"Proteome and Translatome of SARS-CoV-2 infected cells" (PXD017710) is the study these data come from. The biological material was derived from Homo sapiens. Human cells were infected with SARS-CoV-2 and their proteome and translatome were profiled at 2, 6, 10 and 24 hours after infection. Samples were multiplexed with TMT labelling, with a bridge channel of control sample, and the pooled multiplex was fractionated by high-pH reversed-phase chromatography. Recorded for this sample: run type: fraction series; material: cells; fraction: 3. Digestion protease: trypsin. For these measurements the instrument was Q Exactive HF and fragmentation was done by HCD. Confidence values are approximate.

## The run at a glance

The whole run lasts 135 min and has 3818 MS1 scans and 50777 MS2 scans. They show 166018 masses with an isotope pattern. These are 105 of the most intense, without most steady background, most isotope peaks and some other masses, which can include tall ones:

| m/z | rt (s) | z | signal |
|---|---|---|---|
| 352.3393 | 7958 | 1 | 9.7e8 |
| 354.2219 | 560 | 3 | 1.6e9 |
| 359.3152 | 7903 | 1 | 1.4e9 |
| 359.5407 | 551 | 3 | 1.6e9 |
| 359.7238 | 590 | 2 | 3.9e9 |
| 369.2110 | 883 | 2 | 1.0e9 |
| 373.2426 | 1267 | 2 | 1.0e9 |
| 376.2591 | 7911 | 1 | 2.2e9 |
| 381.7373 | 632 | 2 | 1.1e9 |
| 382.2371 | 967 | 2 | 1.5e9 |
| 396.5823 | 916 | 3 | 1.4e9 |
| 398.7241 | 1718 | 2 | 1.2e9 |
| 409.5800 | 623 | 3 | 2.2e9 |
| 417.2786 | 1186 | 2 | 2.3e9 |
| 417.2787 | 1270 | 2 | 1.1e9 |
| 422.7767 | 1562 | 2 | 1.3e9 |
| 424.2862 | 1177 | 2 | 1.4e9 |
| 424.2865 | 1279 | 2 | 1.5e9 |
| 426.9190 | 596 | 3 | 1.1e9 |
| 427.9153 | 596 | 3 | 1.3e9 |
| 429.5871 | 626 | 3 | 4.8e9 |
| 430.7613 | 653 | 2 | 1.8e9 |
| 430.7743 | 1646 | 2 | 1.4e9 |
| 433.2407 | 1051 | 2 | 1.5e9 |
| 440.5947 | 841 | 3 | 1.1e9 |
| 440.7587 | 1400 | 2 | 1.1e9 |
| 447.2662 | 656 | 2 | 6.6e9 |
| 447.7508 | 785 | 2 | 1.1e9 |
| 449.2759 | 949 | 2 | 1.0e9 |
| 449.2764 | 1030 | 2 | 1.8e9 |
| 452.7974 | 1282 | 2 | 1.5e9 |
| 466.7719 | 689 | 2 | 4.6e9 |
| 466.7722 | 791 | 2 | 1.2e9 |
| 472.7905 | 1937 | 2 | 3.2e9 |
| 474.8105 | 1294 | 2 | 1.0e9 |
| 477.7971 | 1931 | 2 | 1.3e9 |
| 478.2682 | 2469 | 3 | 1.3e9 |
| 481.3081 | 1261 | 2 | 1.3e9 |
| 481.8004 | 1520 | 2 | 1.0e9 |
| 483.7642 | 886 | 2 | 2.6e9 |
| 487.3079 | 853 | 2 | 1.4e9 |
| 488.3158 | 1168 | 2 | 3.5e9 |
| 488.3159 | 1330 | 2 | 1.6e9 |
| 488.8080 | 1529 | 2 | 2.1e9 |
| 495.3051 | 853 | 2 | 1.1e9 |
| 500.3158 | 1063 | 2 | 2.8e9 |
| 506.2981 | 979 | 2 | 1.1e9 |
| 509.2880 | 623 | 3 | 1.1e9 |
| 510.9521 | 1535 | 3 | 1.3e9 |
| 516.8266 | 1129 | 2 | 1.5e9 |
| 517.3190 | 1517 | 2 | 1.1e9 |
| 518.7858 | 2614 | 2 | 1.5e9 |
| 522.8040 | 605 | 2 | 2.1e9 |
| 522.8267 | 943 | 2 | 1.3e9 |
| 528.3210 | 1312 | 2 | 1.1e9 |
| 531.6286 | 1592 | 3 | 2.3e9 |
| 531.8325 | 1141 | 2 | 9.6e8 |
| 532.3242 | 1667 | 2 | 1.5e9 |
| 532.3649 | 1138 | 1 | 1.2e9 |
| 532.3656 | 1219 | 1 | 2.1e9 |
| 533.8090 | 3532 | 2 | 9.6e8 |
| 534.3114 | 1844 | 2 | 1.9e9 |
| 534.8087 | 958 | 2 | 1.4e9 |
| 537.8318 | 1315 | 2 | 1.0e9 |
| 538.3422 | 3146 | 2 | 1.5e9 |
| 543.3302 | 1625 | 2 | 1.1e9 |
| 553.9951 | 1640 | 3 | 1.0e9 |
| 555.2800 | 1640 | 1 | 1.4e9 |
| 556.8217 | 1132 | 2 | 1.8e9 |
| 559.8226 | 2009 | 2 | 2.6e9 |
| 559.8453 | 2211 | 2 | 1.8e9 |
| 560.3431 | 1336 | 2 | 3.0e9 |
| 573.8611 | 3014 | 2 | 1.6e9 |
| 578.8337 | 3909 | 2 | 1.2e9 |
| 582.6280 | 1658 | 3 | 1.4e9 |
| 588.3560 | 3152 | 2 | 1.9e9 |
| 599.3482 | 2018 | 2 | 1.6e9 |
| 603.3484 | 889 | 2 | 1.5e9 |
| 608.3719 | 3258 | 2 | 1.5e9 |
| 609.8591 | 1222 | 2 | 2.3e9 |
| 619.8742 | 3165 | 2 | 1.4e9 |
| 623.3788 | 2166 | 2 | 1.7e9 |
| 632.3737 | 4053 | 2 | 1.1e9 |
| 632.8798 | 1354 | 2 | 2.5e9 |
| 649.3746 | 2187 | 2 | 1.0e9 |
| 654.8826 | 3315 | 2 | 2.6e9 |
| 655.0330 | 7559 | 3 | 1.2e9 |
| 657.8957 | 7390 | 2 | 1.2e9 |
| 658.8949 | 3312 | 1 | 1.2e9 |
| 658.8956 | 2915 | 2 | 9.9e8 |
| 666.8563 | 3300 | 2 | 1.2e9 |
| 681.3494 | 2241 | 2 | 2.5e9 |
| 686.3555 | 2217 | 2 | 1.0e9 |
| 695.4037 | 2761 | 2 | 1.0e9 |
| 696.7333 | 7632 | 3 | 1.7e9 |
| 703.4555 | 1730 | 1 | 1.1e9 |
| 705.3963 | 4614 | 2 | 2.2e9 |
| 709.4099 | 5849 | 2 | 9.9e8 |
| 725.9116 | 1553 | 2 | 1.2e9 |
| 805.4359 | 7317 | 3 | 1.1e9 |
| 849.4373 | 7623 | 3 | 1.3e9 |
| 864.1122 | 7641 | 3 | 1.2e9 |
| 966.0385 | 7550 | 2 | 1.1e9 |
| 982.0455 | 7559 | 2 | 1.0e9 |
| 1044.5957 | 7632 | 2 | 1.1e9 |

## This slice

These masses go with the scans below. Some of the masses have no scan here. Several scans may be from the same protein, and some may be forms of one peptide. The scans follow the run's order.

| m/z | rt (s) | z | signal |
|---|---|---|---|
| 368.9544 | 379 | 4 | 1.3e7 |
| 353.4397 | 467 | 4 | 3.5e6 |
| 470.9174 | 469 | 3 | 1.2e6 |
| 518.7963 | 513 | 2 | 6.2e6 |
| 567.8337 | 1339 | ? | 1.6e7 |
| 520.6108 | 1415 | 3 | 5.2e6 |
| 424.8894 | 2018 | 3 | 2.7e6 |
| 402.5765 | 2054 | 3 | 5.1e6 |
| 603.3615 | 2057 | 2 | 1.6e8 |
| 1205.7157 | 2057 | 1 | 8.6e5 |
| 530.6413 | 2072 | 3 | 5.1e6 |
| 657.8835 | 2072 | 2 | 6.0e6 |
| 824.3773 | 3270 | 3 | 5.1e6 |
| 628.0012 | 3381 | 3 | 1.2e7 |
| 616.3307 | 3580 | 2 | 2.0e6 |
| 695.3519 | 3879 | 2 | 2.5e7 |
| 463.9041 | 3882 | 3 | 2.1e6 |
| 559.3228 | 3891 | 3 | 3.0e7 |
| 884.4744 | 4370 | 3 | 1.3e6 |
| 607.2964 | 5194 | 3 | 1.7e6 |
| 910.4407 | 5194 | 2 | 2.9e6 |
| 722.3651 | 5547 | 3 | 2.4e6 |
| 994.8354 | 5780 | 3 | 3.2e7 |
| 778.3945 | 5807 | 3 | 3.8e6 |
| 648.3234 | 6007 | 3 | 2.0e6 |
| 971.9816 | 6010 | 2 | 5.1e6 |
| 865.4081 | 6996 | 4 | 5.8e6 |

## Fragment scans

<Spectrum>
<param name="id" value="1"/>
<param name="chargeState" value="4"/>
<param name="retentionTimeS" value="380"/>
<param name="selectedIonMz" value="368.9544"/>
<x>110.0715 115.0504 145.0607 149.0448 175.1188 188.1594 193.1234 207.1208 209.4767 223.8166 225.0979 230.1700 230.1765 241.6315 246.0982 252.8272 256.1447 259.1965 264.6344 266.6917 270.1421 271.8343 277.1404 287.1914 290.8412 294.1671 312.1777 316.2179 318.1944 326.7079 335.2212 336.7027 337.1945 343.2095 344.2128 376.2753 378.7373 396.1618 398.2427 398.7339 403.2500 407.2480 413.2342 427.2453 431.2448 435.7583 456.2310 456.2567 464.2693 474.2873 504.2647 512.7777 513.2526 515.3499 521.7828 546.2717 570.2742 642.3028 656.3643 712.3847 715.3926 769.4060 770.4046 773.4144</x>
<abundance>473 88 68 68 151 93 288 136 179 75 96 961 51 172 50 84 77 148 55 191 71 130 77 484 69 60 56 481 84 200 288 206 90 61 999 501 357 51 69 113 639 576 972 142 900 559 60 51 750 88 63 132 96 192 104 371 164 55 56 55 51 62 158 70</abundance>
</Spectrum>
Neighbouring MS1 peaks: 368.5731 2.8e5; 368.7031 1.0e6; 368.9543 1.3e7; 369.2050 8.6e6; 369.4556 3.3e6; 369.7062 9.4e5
Marked peaks:
- 344.2128: b2
- 413.2342: b3-H2O
- 230.1700: cleaved tag
- 431.2448: b3
- 464.2693: y7 2+
- 403.2500: a3
- 407.2480: y5 2+
- 435.7583: y6 2+
- 376.2753: y1
- 287.1914: b1
- 316.2179: a2
- 110.0715: immonium H
- 546.2717: b4
- 378.7373: y4 2+
- 335.2212: y3 2+
- 326.7079: y3-NH3 2+
- 515.3499: y2-NH3
- 266.6917: y2 2+
- 259.1965: a1
- 427.2453: y6-NH3 2+
- 512.7777: y8-H2O 2+
- 271.8343: y5 3+
- 398.7339: y5-NH3 2+
- 521.7828: y8 2+
- 225.0979: internal SH
- 115.0504: internal GG
- 252.8272: y4 3+
- 223.8166: y3 3+
- 290.8412: y6 3+
- 398.2427: y5-H2O 2+
- 145.0607: internal GS
- 294.1671: internal HR
- 642.3028: b6-H2O
Best candidate: (+229.16)-GGSDGGGSHRK(+229.16), near certain, 99%
From: CD99 antigen (CD99, P14209)

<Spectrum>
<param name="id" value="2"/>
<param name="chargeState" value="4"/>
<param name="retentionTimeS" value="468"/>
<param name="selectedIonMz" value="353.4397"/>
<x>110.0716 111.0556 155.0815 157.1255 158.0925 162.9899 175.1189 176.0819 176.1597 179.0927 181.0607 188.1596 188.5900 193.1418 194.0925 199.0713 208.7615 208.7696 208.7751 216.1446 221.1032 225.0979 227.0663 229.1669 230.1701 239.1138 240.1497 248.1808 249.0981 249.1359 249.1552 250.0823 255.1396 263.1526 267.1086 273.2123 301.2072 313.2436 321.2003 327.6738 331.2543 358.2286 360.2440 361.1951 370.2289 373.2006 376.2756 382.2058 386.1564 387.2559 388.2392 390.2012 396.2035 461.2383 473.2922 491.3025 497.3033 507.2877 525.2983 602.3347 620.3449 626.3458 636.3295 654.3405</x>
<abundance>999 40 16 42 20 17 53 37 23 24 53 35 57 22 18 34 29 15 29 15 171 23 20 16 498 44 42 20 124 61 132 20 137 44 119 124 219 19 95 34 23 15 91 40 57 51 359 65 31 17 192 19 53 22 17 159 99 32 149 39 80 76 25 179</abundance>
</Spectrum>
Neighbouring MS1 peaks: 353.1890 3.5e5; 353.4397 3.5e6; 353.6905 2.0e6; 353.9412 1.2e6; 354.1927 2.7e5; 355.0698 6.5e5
Marked peaks:
- 110.0716: immonium H
- 230.1701: cleaved tag
- 376.2756: y1
- 301.2072: b1
- 388.2392: b2
- 654.3405: b4
- 491.3025: y2
- 525.2983: b3
- 249.0981: internal HE-H2O
- 273.2123: a1
- 267.1086: internal HE
- 497.3033: a3
- 360.2440: a2
- 620.3449: y3
- 626.3458: a4
- 370.2289: b2-H2O
- 396.2035: b5 2+
- 239.1138: internal HE-CO
- 263.1526: b3 2+
- 602.3347: y3-H2O
- 327.6738: b4 2+
- 507.2877: b3-H2O
- 636.3295: b4-H2O
- 225.0979: internal SH
- 473.2922: y2-H2O
Best candidate: (+229.16)-ASHEHEDK(+229.16), near certain, 99%
From: Ubiquitin carboxyl-terminal hydrolase 25 (USP25, Q9UHP3)

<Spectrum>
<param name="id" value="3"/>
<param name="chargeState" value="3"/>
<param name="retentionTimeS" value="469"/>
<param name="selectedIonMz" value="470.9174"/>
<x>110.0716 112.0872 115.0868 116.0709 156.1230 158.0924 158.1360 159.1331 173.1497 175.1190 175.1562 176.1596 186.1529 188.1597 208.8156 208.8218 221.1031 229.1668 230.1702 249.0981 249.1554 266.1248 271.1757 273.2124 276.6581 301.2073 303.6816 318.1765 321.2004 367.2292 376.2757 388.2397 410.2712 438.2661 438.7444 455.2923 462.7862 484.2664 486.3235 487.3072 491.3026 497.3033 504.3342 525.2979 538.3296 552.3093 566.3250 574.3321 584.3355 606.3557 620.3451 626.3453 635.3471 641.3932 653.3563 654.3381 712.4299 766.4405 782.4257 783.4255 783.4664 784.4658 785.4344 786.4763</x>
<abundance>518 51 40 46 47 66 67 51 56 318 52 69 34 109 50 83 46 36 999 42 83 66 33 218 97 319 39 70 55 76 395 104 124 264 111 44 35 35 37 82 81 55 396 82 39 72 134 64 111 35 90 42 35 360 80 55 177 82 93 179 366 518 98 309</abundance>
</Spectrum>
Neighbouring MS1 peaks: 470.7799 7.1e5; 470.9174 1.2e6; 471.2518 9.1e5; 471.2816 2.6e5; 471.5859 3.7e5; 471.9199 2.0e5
The same neutral mass as scan 2, in a different charge state and at about the same time. Shared peaks include that scan's b1, b2, b3, b4, y1, y2 and y3.
Marked peaks:
- 230.1702: cleaved tag
- 110.0716: immonium H
- 376.2757: y1
- 301.2073: b1
- 273.2124: a1
- 388.2397: b2
- 620.3451: y3
- 525.2979: b3
- 491.3026: y2
- 497.3033: a3
- 654.3381: b4
- 626.3453: a4
Best candidate: (+229.16)-ASHEHEDK(+229.16), near certain, 99%
From: Ubiquitin carboxyl-terminal hydrolase 25 (USP25, Q9UHP3)

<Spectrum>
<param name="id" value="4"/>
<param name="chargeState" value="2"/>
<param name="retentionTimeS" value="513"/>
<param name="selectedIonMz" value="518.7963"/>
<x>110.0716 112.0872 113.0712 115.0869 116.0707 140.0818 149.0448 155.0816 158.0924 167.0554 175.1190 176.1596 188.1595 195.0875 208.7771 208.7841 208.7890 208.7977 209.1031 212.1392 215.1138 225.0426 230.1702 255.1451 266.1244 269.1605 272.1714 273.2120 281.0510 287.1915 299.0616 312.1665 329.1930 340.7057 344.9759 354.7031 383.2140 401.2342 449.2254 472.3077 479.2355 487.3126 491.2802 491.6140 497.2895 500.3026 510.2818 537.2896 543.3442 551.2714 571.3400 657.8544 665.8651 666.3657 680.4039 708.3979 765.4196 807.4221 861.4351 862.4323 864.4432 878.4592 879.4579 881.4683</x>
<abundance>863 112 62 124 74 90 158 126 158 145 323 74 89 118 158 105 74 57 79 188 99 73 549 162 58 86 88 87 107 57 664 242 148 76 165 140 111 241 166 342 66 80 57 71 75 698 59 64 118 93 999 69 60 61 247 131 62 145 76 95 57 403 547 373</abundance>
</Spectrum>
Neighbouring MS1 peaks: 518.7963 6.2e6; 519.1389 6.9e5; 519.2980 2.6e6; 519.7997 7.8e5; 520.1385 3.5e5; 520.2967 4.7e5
Marked peaks:
- 571.3400: b5
- 110.0716: immonium H
- 500.3026: b4
- 230.1702: cleaved tag
- 472.3077: a4
- 175.1190: y1
- 680.4039: a6
- 312.1665: y3-NH3
- 401.2342: b3
- 449.2254: y4-NH3
- 255.1451: y2-NH3
- 158.0924: y1-NH3
- 329.1930: y3
- 354.7031: b6 2+
- 708.3979: b6
- 155.0816: internal GP
- 543.3442: a5
- 195.0875: internal HG
- 112.0872: immonium R-NH3
- 383.2140: b7 2+
- 272.1714: y2
- 209.1031: internal AH
- 537.2896: y5
- 765.4196: b7
- 510.2818: p-NH3 2+
- 266.1244: internal AHG
- 287.1915: b1
Best candidate: (+229.16)-GGGVAHGPR, near certain, 99%
From: Large ribosomal subunit protein uL4m (MRPL4, Q9BYD3)

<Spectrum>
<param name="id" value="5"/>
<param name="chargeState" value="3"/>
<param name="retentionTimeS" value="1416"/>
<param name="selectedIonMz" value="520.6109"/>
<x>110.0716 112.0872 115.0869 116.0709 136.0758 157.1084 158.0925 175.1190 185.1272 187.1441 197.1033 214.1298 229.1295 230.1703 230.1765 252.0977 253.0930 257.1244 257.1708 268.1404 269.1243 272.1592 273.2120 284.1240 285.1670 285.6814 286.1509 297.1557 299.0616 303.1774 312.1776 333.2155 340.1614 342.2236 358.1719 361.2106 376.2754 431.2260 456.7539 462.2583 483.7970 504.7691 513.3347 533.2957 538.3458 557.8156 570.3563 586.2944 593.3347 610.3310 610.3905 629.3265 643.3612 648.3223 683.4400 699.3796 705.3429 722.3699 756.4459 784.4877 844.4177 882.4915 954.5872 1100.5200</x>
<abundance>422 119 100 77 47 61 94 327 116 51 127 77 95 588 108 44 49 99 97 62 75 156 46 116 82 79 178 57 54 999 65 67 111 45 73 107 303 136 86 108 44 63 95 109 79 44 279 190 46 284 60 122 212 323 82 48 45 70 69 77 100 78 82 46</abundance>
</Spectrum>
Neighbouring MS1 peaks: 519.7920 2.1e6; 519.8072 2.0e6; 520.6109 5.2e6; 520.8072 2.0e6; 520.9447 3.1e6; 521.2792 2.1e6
Marked peaks:
- 303.1774: y2
- 230.1703: cleaved tag
- 175.1190: y1
- 648.3223: b4
- 586.2944: y5
- 286.1509: y2-NH3
- 431.2260: b6 2+
- 629.3265: b10 2+
- 112.0872: immonium R-NH3
- 284.1240: internal PAD
- 533.2957: b3
- 462.2583: b2
- 361.2106: b1
- 844.4177: b6-NH3
- 158.0925: y1-NH3
- 456.7539: y8 2+
- 285.1670: y2-H2O
- 333.2155: a1
- 157.1084: y1-H2O
- 699.3796: y6
- 705.3429: b5
Best candidate: (+229.16)-MTADGRLPADQR, near certain, 99%
From: Mitochondrial 2-oxoglutarate/malate carrier protein (SLC25A11, Q02978)

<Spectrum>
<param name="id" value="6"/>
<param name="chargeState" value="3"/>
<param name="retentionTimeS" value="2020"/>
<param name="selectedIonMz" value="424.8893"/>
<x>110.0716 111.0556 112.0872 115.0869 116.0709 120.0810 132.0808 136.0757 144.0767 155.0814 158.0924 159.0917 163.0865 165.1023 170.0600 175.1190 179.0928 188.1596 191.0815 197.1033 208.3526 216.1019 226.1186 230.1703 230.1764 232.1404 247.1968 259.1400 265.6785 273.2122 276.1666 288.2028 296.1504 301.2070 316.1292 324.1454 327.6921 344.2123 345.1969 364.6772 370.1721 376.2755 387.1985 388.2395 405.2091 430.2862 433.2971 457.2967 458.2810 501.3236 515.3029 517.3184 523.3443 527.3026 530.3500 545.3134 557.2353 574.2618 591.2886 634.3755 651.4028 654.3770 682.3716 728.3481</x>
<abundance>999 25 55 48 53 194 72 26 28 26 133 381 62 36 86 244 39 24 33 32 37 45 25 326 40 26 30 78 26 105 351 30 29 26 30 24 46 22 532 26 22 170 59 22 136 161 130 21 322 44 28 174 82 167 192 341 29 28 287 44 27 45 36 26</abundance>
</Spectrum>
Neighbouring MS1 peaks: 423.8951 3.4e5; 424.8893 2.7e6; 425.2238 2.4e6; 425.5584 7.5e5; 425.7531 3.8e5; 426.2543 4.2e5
Marked peaks:
- 110.0716: immonium H
- 345.1969: b1
- 159.0917: immonium W
- 276.1666: y2
- 545.3134: b3
- 230.1703: cleaved tag
- 458.2810: b2
- 591.2886: y4
- 175.1190: y1
- 517.3184: a3
- 527.3026: b3-H2O
- 430.2862: a2
- 405.2091: y3
- 158.0924: y1-NH3
- 259.1400: y2-NH3
- 387.1985: y3-H2O
- 112.0872: immonium R-NH3
- 654.3770: a4
- 682.3716: b4
- 316.1292: internal WE
- 296.1504: y4 2+
- 574.2618: y4-NH3
- 364.6772: y5 2+
- 728.3481: y5
- 324.1454: internal HW
Best candidate: (+229.16)-DLSHWETR, near certain, 99%
From: Transport and Golgi organization protein 2 homolog (TANGO2, Q6ICL3)

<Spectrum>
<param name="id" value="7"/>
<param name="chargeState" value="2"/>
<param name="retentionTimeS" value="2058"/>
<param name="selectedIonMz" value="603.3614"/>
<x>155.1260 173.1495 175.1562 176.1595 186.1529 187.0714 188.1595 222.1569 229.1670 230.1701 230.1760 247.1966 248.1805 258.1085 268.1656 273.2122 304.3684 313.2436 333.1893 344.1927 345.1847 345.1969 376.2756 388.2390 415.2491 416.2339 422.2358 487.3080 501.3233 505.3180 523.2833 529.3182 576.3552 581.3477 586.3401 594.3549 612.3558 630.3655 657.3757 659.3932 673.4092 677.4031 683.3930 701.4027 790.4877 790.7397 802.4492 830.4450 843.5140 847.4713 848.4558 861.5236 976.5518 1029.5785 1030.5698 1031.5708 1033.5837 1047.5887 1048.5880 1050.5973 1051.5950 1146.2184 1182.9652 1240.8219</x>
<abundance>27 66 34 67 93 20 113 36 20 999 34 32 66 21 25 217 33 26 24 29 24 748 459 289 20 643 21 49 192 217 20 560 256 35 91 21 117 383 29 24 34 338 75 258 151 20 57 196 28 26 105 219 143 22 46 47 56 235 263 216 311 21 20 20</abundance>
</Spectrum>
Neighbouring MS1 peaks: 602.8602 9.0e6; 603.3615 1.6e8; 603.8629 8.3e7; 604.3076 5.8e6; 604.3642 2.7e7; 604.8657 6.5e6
Marked peaks:
- 230.1701: cleaved tag
- 345.1969: b1
- 416.2339: b2
- 529.3182: b3
- 376.2756: y1
- 630.3655: b4
- 677.4031: y4
- 388.2390: a2
- 701.4027: b5
- 576.3552: y3
- 861.5236: y6
- 505.3180: y2
- 830.4450: b6
- 501.3233: a3
- 790.4877: y5
- 612.3558: b4-H2O
- 683.3930: b5-H2O
- 802.4492: a6
- 487.3080: y2-H2O
- 673.4092: a5
- 843.5140: y6-H2O
- 659.3932: y4-H2O
- 594.3549: p-H2O 2+
Best candidate: (+229.16)-DALTAEK(+229.16), near certain, 99%
From: Calcyclin-binding protein (CACYBP, Q9HB71)

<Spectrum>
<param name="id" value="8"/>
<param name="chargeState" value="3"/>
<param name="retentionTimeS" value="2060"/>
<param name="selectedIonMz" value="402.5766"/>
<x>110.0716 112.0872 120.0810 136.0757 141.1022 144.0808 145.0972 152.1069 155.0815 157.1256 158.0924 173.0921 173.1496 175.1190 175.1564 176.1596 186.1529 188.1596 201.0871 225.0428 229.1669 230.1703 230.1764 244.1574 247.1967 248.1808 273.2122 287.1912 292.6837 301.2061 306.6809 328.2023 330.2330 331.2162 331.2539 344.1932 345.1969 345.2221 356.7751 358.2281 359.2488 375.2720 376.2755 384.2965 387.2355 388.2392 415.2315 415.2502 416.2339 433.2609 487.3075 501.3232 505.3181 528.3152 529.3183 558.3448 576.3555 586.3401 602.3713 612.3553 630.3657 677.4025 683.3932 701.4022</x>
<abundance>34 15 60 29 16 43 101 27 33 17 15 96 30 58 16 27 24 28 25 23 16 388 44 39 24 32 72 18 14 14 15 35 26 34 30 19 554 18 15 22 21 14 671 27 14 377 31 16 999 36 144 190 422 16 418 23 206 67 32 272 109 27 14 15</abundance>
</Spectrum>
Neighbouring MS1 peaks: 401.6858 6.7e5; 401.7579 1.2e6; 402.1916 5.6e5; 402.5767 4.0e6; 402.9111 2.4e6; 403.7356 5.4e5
Same neutral mass as scan 7, at another charge and at about the same time. Recurring here: that scan's b2, b3, b4, b5, y1, y2, y3 and y4.
Marked peaks:
- 416.2339: b2
- 376.2755: y1
- 345.1969: b1
- 505.3181: y2
- 529.3183: b3
- 230.1703: cleaved tag
- 388.2392: a2
- 612.3553: b4-H2O
- 576.3555: y3
- 501.3232: a3
- 487.3075: y2-H2O
- 630.3657: b4
- 145.0972: internal TA-CO
- 173.0921: internal TA
- 244.1574: y2-H2O 2+
- 155.0815: internal TA-H2O
- 602.3713: a4
- 677.4025: y4
- 201.0871: internal AE
- 558.3448: y3-H2O
- 359.2488: y1-NH3
- 701.4022: b5
- 387.2355: y5-NH3 2+
- 683.3932: b5-H2O
Best candidate: (+229.16)-DALTAEK(+229.16), near certain, 99%
From: Calcyclin-binding protein (CACYBP, Q9HB71)

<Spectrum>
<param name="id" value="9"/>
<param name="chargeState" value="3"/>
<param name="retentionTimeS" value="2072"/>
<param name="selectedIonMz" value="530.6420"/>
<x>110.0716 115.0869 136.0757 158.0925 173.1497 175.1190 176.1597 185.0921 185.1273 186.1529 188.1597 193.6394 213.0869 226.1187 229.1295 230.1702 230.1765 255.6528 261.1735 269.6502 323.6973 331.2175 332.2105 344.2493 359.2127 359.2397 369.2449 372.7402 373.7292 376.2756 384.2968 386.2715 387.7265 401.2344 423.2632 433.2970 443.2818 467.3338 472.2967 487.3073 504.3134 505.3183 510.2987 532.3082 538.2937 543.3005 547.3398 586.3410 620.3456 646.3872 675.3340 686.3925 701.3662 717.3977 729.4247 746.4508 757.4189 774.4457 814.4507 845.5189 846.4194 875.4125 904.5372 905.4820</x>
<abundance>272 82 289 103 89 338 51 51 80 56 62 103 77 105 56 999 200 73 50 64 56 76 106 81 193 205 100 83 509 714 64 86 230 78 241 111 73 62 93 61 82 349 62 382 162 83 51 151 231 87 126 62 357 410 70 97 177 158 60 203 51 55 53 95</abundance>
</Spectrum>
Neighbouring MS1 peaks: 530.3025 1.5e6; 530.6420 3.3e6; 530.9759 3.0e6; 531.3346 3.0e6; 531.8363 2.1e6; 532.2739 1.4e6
Marked peaks:
- 230.1702: cleaved tag
- 376.2756: y1
- 717.3977: y4
- 532.3082: b2-NH3
- 505.3183: y2
- 136.0757: immonium Y
- 620.3456: y3
- 387.7265: b4 2+
- 757.4189: b4-NH3
- 774.4457: b4
- 193.6394: b1 2+
- 746.4508: a4
- 646.3872: b3
- 386.2715: b1
- 543.3005: b7 2+
- 487.3073: y2-H2O
- 323.6973: b3 2+
Best candidate: (+229.16)-RYPQVPDEK(+229.16), near certain, 99%
From: Leucine-rich repeat and calponin homology domain-containing protein 4 (LRCH4, O75427)

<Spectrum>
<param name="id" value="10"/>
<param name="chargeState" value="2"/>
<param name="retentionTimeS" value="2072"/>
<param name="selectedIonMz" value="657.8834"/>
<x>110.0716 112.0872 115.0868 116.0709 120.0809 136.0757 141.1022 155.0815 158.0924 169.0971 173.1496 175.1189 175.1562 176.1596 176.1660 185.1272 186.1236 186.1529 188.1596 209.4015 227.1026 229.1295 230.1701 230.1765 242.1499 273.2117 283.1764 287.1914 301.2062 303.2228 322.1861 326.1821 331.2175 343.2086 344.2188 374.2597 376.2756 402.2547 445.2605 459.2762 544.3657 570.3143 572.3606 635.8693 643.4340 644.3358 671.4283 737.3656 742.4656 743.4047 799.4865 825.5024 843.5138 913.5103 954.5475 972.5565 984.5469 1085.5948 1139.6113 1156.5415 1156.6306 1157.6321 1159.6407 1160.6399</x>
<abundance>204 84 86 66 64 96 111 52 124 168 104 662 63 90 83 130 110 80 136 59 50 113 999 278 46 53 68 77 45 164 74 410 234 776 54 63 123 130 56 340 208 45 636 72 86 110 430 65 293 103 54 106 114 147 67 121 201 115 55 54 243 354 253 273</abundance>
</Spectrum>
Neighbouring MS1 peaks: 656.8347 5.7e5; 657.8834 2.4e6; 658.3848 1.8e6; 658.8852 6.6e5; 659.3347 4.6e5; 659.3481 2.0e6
Marked peaks:
- 230.1701: cleaved tag
- 343.2086: y3
- 175.1189: y1
- 572.3606: b4
- 671.4283: b5
- 326.1821: y3-NH3
- 459.2762: b3
- 742.4656: b6
- 331.2175: b1
- 544.3657: a4
- 984.5469: y10
- 169.0971: internal PA
- 303.2228: a1
- 913.5103: y9
- 402.2547: b2
- 158.0924: y1-NH3
- 972.5565: b8
- 843.5138: b7
- 229.1295: y2-NH3
- 141.1022: internal PA-CO
- 644.3358: y6
- 825.5024: b7-H2O
- 743.4047: y7
- 643.4340: a5
- 112.0872: immonium R-NH3
- 954.5475: b8-H2O
- 374.2597: a2
- 227.1026: internal EP
- 242.1499: internal AGL
Best candidate: (+229.16)-TAGLVATEPAR, near certain, 99%
From: Calpain-15 (CAPN15, O75808)

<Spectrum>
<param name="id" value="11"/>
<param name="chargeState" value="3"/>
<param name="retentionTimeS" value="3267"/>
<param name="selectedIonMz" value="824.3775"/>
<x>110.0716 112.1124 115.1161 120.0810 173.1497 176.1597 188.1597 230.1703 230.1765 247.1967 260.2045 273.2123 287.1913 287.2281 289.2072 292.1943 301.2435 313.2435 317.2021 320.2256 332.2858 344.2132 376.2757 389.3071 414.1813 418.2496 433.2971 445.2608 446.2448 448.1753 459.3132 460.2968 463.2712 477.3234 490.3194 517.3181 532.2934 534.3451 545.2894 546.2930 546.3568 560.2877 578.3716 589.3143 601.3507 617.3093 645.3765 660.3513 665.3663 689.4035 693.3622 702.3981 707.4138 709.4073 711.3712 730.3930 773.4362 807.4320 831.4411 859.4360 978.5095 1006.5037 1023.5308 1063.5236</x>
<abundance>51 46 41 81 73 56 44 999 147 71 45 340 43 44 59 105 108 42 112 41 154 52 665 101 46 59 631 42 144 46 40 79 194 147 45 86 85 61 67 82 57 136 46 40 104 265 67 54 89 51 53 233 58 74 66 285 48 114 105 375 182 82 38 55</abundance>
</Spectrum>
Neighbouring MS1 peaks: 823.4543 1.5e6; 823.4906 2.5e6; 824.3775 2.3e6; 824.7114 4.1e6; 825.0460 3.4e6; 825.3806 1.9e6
Marked peaks: none made
Best candidate: unidentified

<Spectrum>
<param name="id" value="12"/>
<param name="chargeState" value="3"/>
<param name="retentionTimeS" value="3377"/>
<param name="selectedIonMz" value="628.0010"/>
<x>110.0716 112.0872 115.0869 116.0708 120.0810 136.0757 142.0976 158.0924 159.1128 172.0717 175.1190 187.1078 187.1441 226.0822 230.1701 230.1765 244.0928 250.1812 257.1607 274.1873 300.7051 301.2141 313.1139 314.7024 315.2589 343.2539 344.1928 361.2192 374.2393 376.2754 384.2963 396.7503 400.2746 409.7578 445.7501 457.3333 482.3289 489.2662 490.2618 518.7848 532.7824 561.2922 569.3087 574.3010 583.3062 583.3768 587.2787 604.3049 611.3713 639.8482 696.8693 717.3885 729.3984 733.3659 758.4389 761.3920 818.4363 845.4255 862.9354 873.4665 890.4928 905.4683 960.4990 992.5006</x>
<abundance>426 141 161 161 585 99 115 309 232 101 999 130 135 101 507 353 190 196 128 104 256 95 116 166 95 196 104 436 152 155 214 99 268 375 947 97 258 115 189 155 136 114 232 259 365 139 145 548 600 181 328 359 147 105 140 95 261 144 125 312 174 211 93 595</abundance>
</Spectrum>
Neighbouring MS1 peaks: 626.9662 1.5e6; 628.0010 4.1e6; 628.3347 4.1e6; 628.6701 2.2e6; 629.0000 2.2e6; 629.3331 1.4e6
Marked peaks:
- 175.1190: y1
- 445.7501: b5 2+
- 611.3713: b3-NH3
- 992.5006: y9
- 120.0810: immonium F
- 604.3049: y5
- 230.1701: cleaved tag
- 361.2192: y3
- 583.3062: b8 2+
- 717.3885: y6
- 696.8693: b10 2+
- 873.4665: b5-NH3
- 158.0924: y1-NH3
- 818.4363: y7
- 574.3010: b8-H2O 2+
- 482.3289: b2-NH3
- 159.1128: internal SV-CO
- 905.4683: y8
- 343.2539: b1
- 250.1812: b2 2+
- 244.0928: internal NE
- 490.2618: y4
- 639.8482: b9 2+
- 890.4928: b5
- 314.7024: b3 2+
- 587.2787: y5-NH3
- 112.0872: immonium R-NH3
- 758.4389: b4-NH3
- 532.7824: b7 2+
- 187.1078: internal SV
- 257.1607: y2-NH3
- 489.2662: b6 2+
- 344.1928: y3-NH3
- 274.1873: y2
- 226.0822: internal NE-H2O
- 315.2589: a1
- 761.3920: b11 2+
- 960.4990: b6-NH3
Best candidate: (+229.16)-IREFDSSTLNESVR, near certain, 99%
From: Protein YIPF6 (YIPF6, Q96EC8)

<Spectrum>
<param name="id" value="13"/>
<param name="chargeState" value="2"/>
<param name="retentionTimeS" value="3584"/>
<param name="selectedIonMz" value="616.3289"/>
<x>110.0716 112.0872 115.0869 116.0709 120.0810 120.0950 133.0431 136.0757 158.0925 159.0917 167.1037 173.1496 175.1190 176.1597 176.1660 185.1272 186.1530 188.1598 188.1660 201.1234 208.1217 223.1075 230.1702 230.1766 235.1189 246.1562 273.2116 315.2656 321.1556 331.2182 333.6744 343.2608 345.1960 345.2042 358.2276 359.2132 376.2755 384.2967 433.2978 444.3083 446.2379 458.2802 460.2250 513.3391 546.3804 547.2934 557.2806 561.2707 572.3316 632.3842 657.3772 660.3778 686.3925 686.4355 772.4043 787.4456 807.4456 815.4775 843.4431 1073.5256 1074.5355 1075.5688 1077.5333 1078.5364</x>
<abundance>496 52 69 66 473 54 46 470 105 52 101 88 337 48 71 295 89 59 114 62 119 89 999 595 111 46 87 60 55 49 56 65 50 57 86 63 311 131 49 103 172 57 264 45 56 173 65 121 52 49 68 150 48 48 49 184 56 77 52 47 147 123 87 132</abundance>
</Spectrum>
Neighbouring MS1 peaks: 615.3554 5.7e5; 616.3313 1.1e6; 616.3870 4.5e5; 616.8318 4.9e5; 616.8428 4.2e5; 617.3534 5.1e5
Marked peaks:
- 230.1702: cleaved tag
- 120.0810: immonium F
- 136.0757: immonium Y
- 175.1190: y1
- 547.2934: b3
- 660.3778: b4
- 158.0925: y1-NH3
- 359.2132: b1
- 807.4456: b5
- 321.1556: y2-NH3
- 112.0872: immonium R-NH3
- 632.3842: a4
- 772.4043: y6
- 331.2182: a1
Best candidate: (+229.16)-ETSIFSYR, near certain, 99%
From: Hepatocyte growth factor receptor (MET, P08581)

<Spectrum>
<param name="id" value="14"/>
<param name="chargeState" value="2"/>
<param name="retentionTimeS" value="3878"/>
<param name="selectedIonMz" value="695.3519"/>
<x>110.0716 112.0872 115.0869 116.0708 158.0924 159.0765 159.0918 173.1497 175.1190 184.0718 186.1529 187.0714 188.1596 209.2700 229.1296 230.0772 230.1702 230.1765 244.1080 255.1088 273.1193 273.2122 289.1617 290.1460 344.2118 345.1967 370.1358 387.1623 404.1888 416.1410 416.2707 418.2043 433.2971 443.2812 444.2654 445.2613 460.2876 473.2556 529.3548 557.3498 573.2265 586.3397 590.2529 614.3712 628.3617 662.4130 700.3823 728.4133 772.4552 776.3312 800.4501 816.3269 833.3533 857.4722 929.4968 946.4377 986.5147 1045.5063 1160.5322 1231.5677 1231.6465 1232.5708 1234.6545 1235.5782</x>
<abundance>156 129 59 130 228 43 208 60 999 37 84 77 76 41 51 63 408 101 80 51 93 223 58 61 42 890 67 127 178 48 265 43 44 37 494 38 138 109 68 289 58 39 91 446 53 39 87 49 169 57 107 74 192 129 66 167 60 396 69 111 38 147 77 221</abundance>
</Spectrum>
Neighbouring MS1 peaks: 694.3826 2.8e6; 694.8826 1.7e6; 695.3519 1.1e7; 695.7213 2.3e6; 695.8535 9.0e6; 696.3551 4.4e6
Marked peaks:
- 175.1190: y1
- 345.1967: b1
- 444.2654: b2
- 614.3712: b4
- 230.1702: cleaved tag
- 1045.5063: y9
- 557.3498: b3
- 416.2707: a2
- 158.0924: y1-NH3
- 159.0918: immonium W
- 833.3533: y7
- 404.1888: y3
- 772.4552: a5
- 946.4377: y8
- 112.0872: immonium R-NH3
- 857.4722: b6
- 387.1623: y3-NH3
- 800.4501: b5
- 273.1193: y2-NH3
- 590.2529: y5
- 244.1080: internal GW
- 187.0714: internal GE
- 816.3269: y7-NH3
- 529.3548: a3
- 230.0772: internal ND
- 290.1460: y2
- 986.5147: b7
- 573.2265: y5-NH3
- 776.3312: y6
- 416.1410: internal GEND
- 159.0765: internal GE-CO
Best candidate: (+229.16)-DVLGWGENDR, near certain, 99%
From: Serine/threonine-protein phosphatase PP1-gamma catalytic subunit (PPP1CC, P36873)

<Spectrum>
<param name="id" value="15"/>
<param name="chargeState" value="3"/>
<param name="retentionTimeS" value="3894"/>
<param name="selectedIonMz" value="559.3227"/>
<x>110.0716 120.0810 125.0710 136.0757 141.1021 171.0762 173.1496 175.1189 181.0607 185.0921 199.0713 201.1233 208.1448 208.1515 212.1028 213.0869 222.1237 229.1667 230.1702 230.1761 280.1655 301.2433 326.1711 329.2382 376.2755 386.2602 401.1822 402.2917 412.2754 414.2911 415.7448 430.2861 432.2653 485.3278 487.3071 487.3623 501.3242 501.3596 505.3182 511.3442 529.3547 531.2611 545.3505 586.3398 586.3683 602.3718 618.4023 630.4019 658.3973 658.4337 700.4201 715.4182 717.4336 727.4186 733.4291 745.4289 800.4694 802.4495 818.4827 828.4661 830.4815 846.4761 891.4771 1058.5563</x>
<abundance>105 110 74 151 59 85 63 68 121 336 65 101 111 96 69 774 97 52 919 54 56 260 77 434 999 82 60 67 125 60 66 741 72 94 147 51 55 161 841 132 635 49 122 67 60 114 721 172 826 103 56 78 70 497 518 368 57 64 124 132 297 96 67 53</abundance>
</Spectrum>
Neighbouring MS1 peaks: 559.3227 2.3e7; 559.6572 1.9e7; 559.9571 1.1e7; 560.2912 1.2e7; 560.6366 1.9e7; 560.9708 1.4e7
Marked peaks:
- 376.2755: y1
- 230.1702: cleaved tag
- 505.3182: y2
- 658.3973: b4
- 213.0869: internal PD
- 430.2861: b2
- 618.4023: y3
- 529.3547: b3
- 733.4291: y4
- 727.4186: b5-H2O
- 329.2382: b1
- 745.4289: b5
- 185.0921: internal PD-CO
- 830.4815: y5
- 301.2433: a1
- 630.4019: a4
- 501.3596: a3
- 487.3071: y2-H2O
- 828.4661: b6-H2O
- 511.3442: b3-H2O
- 412.2754: b2-H2O
- 818.4827: a6
- 201.1233: internal TV
- 846.4761: b6
- 715.4182: y4-H2O
- 326.1711: internal PDL
- 717.4336: a5
- 402.2917: a2
- 415.7448: y5 2+
- 1058.5563: b8
Best candidate: (+229.16)-VTVESTPDLEK(+229.16), near certain, 99%
From: Ensconsin (MAP7, Q14244)

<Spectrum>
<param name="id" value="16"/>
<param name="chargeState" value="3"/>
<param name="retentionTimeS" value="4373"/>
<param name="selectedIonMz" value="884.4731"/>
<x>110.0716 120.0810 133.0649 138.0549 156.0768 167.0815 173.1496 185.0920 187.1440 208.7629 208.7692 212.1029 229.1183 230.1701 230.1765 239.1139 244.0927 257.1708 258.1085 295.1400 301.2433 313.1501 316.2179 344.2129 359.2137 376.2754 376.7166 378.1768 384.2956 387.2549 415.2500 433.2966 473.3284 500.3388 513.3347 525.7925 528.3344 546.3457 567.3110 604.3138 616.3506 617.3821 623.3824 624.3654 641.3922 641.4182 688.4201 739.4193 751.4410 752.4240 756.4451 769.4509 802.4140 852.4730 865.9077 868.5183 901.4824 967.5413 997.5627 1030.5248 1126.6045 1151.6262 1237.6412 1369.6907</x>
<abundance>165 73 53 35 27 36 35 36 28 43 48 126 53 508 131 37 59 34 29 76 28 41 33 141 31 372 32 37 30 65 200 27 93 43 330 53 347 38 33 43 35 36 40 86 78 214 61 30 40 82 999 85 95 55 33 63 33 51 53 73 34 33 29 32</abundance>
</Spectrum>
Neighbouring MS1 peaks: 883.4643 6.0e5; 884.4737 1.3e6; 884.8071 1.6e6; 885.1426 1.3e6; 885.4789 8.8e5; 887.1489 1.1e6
Marked peaks:
- 756.4451: b5
- 230.1701: cleaved tag
- 376.2754: y1
- 528.3344: b3
- 513.3347: y2
- 641.4182: b4
- 415.2500: b2
- 110.0716: immonium H
- 344.2129: b1
- 212.1029: internal PN
- 624.3654: y3-NH3
- 769.4509: y4
- 752.4240: y4-NH3
- 641.3922: y3
- 295.1400: internal PNT-H2O
- 387.2549: a2
- 868.5183: y5
- 244.0927: internal DQ
- 229.1183: internal LD
- 997.5627: y6
- 967.5413: b7
- 500.3388: a3
- 313.1501: internal PNT
- 623.3824: y3-H2O
- 751.4410: y4-H2O
- 1126.6045: y7
- 257.1708: y2 2+
- 316.2179: a1
- 1151.6262: b9-H2O
- 1369.6907: y9
- 376.7166: y4-NH3 2+
- 739.4193: b5-NH3
- 1237.6412: y8-NH3
- 258.1085: internal QE
Best candidate: (+229.16)-NALLDPNTTLDQEEVQQHK(+229.16), near certain, 99%
From: Forkhead box protein J3 (FOXJ3, Q9UPW0)

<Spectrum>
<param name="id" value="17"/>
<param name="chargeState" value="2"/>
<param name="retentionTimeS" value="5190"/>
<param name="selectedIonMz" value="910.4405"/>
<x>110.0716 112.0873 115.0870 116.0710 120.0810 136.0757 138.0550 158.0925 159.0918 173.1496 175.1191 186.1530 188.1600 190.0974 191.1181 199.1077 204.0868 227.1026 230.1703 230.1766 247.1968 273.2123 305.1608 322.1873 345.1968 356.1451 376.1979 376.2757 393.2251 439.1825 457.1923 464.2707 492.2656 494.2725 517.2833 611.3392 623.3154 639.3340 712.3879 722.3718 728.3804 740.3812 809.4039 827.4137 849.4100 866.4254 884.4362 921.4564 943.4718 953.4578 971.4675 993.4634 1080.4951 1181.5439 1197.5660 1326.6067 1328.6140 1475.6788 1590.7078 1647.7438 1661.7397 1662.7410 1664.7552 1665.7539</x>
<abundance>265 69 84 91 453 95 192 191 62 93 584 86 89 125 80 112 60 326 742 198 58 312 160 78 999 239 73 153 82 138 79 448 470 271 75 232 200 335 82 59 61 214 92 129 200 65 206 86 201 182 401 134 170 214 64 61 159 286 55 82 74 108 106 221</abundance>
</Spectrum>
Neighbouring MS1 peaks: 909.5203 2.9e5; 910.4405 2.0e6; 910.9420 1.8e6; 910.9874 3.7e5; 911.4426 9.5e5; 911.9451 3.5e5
Marked peaks:
- 345.1968: b1
- 230.1703: cleaved tag
- 175.1191: y1
- 492.2656: b2
- 120.0810: immonium F
- 464.2707: a2
- 971.4675: b7
- 639.3340: b3
- 227.1026: internal PE
- 1475.6788: y13
- 494.2725: y4
- 356.1451: internal PEE
- 611.3392: a3
- 740.3812: b4
- 1181.5439: y11
- 884.4362: b6
- 943.4718: a7
- 849.4100: y7
- 623.3154: y5
- 158.0925: y1-NH3
- 953.4578: b7-H2O
- 1080.4951: y10
- 305.1608: y2-NH3
- 1328.6140: y12
- 993.4634: y9
- 827.4137: b5
- 199.1077: internal PE-CO
- 809.4039: b5-H2O
- 393.2251: y3
- 712.3879: a4
- 457.1923: internal PEET
- 322.1873: y2
- 376.1979: y3-NH3
- 112.0873: immonium R-NH3
- 866.4254: b6-H2O
- 1197.5660: b9
- 1326.6067: b10
- 722.3718: b4-H2O
Best candidate: (+229.16)-DFFTSGSPEETAFR, near certain, 99%
From: Dynamin-like GTPase OPA1, mitochondrial (OPA1, O60313)

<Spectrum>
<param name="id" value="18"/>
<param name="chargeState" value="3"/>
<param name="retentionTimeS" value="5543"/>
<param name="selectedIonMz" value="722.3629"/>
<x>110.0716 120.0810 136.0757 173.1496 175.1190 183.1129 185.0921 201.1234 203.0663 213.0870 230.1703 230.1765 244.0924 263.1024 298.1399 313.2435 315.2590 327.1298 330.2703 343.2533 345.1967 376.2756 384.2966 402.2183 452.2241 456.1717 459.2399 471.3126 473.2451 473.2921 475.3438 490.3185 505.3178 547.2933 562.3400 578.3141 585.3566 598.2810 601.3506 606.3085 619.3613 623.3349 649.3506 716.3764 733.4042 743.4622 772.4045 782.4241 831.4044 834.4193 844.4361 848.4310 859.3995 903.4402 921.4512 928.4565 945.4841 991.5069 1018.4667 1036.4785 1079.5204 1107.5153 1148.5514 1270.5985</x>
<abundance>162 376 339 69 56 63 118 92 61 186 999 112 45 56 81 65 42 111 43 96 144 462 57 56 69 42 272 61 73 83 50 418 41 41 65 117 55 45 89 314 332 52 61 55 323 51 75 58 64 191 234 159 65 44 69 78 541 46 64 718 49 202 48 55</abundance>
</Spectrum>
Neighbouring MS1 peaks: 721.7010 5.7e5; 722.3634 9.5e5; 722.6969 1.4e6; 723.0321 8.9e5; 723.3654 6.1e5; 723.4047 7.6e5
Marked peaks:
- 230.1703: cleaved tag
- 1036.4785: b8
- 945.4841: y6
- 376.2756: y1
- 490.3185: y2
- 120.0810: immonium F
- 619.3613: y3
- 733.4042: y4
- 606.3085: b4
- 459.2399: b3
- 1107.5153: b9
- 834.4193: b6
- 213.0870: internal PD
- 848.4310: y5
- 345.1967: b1
- 185.0921: internal PD-CO
- 578.3141: a4
- 327.1298: internal PDN
- 201.1234: internal LS
- 601.3506: y3-H2O
- 473.2921: y2-NH3
- 928.4565: y6-NH3
- 473.2451: y6 2+
- 921.4512: b7
- 831.4044: y5-NH3
- 1018.4667: b8-H2O
- 183.1129: internal LS-H2O
- 203.0663: internal SD
- 402.2183: b2
- 263.1024: internal FD
- 716.3764: y4-NH3
- 1079.5204: a9
- 244.0924: internal NE
- 903.4402: b7-H2O
- 456.1717: internal PDNE
Best candidate: (+229.16)-DGGFDLSDALPDNENK(+229.16), near certain, 99%
From: CD99 antigen (CD99, P14209)

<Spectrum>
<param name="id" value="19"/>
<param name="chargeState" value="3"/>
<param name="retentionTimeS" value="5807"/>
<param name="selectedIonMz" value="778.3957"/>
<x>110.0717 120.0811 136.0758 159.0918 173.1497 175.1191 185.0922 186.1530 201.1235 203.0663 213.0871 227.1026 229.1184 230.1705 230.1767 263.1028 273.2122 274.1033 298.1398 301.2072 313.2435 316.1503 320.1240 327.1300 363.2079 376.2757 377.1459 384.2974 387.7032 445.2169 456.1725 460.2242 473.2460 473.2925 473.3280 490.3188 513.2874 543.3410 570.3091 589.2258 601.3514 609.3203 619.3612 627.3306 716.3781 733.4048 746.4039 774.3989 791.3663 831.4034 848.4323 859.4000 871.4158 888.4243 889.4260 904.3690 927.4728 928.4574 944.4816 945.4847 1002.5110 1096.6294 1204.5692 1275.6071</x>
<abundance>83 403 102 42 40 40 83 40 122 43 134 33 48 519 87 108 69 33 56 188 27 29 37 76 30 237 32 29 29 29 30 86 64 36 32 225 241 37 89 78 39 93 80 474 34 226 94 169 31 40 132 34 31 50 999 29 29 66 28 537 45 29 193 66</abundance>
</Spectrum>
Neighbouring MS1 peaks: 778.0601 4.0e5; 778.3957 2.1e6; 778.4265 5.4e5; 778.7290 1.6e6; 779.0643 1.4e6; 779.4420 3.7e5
Relative to scan 18, the neutral mass is about 168.10 Da heavier. Shared peaks include that scan's y1, y2, y3, y4, y5, y6 and y6 2+. Moved by the same mass: that scan's b1 to 513.2874 (b3 here), b2 to 570.3091 (b4 here), b3 to 627.3306 (b5 here), b4 to 774.3989 (b6 here), b6 to 1002.5110 (b8 here).
Marked peaks:
- 889.4260: b7
- 945.4847: y6
- 230.1705: cleaved tag
- 627.3306: b5
- 120.0811: immonium F
- 513.2874: b3
- 376.2757: y1
- 733.4048: y4
- 490.3188: y2
- 1204.5692: b10
- 301.2072: b1
- 774.3989: b6
- 213.0871: internal PD
- 848.4323: y5
- 201.1235: internal LS
- 263.1028: internal FD
- 746.4039: a6
- 609.3203: b5-H2O
- 570.3091: b4
- 185.0922: internal PD-CO
- 619.3612: y3
- 589.2258: internal PDGGFD
- 327.1300: internal PDN
- 273.2122: a1
- 928.4574: y6-NH3
- 1275.6071: b11
- 473.2460: y6 2+
- 298.1398: internal DLS-H2O
- 229.1184: internal DL
- 1002.5110: b8
- 203.0663: internal SD
- 831.4034: y5-NH3
- 601.3514: y3-H2O
- 320.1240: internal GFD
- 473.2925: y2-NH3
- 716.3781: y4-NH3
- 274.1033: internal SDA
- 377.1459: internal DGGF
- 871.4158: b7-H2O
- 456.1725: internal PDNE
- 927.4728: y6-H2O
- 316.1503: internal DLS
Best candidate: (+229.16)-APDGGFDLSDALPDNENK(+229.16), near certain, 99%
From: CD99 antigen (CD99, P14209)

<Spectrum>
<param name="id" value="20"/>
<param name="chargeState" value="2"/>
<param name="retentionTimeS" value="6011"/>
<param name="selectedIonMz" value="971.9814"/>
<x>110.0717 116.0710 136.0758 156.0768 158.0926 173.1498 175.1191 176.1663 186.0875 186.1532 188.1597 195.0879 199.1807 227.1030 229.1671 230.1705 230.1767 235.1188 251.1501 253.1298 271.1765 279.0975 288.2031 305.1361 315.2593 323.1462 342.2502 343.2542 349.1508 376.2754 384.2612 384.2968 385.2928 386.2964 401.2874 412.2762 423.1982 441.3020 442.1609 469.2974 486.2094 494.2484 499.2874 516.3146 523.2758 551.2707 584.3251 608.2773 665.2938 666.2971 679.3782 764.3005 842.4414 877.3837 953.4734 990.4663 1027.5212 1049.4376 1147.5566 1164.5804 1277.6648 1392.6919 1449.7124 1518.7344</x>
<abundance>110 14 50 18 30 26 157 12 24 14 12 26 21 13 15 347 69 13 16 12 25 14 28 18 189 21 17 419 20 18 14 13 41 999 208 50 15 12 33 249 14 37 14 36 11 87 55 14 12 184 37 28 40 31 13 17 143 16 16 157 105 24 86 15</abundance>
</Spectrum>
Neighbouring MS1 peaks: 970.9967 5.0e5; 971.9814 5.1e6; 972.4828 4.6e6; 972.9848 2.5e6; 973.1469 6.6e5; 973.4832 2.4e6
Marked peaks:
- 343.2542: b1
- 230.1705: cleaved tag
- 401.2874: y3
- 315.2593: a1
- 666.2971: b4
- 175.1191: y1
- 1164.5804: y9
- 1027.5212: y8
- 110.0717: immonium H
- 1277.6648: y10
- 551.2707: b3
- 1449.7124: y12
- 136.0758: immonium Y
- 842.4414: y6
- 679.3782: y5
- 494.2484: b2
- 516.3146: y4
- 442.1609: internal YYD
- 158.0926: y1-NH3
- 288.2031: y2
- 195.0879: internal HG
- 271.1765: y2-NH3
- 186.0875: internal GQ
- 1392.6919: y11
- 323.1462: internal HGQ
- 349.1508: internal GQY
- 251.1501: internal IH
- 1147.5566: y9-NH3
- 423.1982: internal GDIH
- 499.2874: y4-NH3
- 384.2612: y3-NH3
- 279.0975: internal YD
- 486.2094: internal HGQY
- 953.4734: y7-NH3
- 523.2758: a3
Best candidate: (+229.16)-IC(+47.98)GDIHGQYYDLLR, very likely, 90%
From: Serine/threonine-protein phosphatase PP1-gamma catalytic subunit (PPP1CC, P36873) (or a close relative)

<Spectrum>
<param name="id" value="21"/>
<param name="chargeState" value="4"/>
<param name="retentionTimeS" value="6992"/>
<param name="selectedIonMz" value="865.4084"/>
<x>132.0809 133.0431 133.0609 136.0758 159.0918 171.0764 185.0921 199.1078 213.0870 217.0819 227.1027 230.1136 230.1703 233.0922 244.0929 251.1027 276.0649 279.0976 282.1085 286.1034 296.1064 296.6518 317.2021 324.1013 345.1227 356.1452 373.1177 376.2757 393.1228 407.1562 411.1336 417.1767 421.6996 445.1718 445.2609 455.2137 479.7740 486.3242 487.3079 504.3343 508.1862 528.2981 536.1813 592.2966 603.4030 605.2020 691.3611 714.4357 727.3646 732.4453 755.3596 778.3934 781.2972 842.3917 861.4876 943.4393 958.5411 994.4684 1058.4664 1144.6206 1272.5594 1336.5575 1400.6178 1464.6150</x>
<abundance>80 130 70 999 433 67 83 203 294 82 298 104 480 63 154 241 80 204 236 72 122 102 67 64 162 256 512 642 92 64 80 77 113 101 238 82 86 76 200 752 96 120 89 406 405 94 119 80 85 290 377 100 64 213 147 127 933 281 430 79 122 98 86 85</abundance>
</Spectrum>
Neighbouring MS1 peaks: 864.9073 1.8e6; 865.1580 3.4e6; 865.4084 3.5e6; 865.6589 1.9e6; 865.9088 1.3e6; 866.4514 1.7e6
Marked peaks:
- 136.0758: immonium Y
- 376.2757: y1
- 230.1703: cleaved tag
- 592.2966: b4
- 755.3596: b5
- 445.2609: b3
- 133.0431: immonium C(cam)
- 528.2981: b4-CH4SO
- 691.3611: b5-CH4SO
- 727.3646: a5
- 1144.6206: y9-NH3
- 317.2021: b1
- 407.1562: internal GSDF
Best candidate: (+229.16)-SAGM(+15.99)YM(+15.99)QSGSDFNC(+57.02)GVMRGC(+57.02)GLAPSLSK(+229.16), long shot, 35% / (+229.16)-SAGM(+15.99)YMQSGSDFNC(+57.02)GVM(+15.99)RGC(+57.02)GLAPSLSK(+229.16), long shot, 20%
From: Homeobox protein Hox-C10 (HOXC10, Q9NYD6), if the peptide is right

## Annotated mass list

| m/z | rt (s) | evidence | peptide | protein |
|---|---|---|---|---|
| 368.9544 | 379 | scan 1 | (+229.16)-GGSDGGGSHRK(+229.16) | CD99 |
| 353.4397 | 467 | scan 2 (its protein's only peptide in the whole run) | (+229.16)-ASHEHEDK(+229.16) | USP25 (rests on one peptide) |
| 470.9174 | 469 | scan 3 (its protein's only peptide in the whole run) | (+229.16)-ASHEHEDK(+229.16) | USP25 (rests on one peptide) |
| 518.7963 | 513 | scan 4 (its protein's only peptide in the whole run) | (+229.16)-GGGVAHGPR | MRPL4 (rests on one peptide) |
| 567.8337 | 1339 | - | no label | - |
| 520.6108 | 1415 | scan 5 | (+229.16)-MTADGRLPADQR | SLC25A11 |
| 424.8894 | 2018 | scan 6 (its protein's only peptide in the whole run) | (+229.16)-DLSHWETR | TANGO2 (rests on one peptide) |
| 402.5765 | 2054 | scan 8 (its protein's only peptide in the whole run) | (+229.16)-DALTAEK(+229.16) | CACYBP (rests on one peptide) |
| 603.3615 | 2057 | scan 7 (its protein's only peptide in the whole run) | (+229.16)-DALTAEK(+229.16) | CACYBP (rests on one peptide) |
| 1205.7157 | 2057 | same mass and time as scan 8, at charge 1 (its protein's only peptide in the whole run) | (+229.16)-DALTAEK(+229.16) | CACYBP (rests on one peptide) |
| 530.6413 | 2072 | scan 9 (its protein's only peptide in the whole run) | (+229.16)-RYPQVPDEK(+229.16) | LRCH4 (rests on one peptide) |
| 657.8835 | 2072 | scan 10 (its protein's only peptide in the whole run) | (+229.16)-TAGLVATEPAR | CAPN15 (rests on one peptide) |
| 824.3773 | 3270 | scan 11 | no label | - |
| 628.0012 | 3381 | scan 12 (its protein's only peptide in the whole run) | (+229.16)-IREFDSSTLNESVR | YIPF6 (rests on one peptide) |
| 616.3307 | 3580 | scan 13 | (+229.16)-ETSIFSYR | MET |
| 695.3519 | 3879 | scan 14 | (+229.16)-DVLGWGENDR | PPP1CC |
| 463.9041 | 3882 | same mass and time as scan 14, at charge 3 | (+229.16)-DVLGWGENDR | PPP1CC |
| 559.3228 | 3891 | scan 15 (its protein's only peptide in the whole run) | (+229.16)-VTVESTPDLEK(+229.16) | MAP7 (rests on one peptide) |
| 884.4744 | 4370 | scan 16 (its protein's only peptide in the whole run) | (+229.16)-NALLDPNTTLDQEEVQQHK(+229.16) | FOXJ3 (rests on one peptide) |
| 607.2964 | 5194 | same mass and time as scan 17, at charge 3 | (+229.16)-DFFTSGSPEETAFR | OPA1 |
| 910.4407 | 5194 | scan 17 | (+229.16)-DFFTSGSPEETAFR | OPA1 |
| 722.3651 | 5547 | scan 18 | (+229.16)-DGGFDLSDALPDNENK(+229.16) | CD99 |
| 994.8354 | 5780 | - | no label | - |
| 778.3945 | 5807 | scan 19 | (+229.16)-APDGGFDLSDALPDNENK(+229.16) | CD99 |
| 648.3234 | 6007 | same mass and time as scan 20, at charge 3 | (+229.16)-IC(+47.98)GDIHGQYYDLLR | PPP1CC (or a close relative) |
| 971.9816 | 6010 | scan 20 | (+229.16)-IC(+47.98)GDIHGQYYDLLR | PPP1CC (or a close relative) |
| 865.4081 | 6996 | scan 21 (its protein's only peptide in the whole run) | (+229.16)-SAGM(+15.99)YM(+15.99)QSGSDFNC(+57.02)GVMRGC(+57.02)GLAPSLSK(+229.16) (only a guess) | HOXC10, if the peptide is right (rests on one peptide) |

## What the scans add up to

- Scans 1, 18 and 19: 3 peptides of CD99 antigen (CD99, P14209). These scans cover residues 21-38 and 106-116 of its 185 residues.
- Scans 14 and 20: 2 peptides of Serine/threonine-protein phosphatase PP1-gamma catalytic subunit (PPP1CC, P36873). These scans cover residues 61-74 and 212-221 of its 323 residues. 1 of the peptides could also come from a close relative.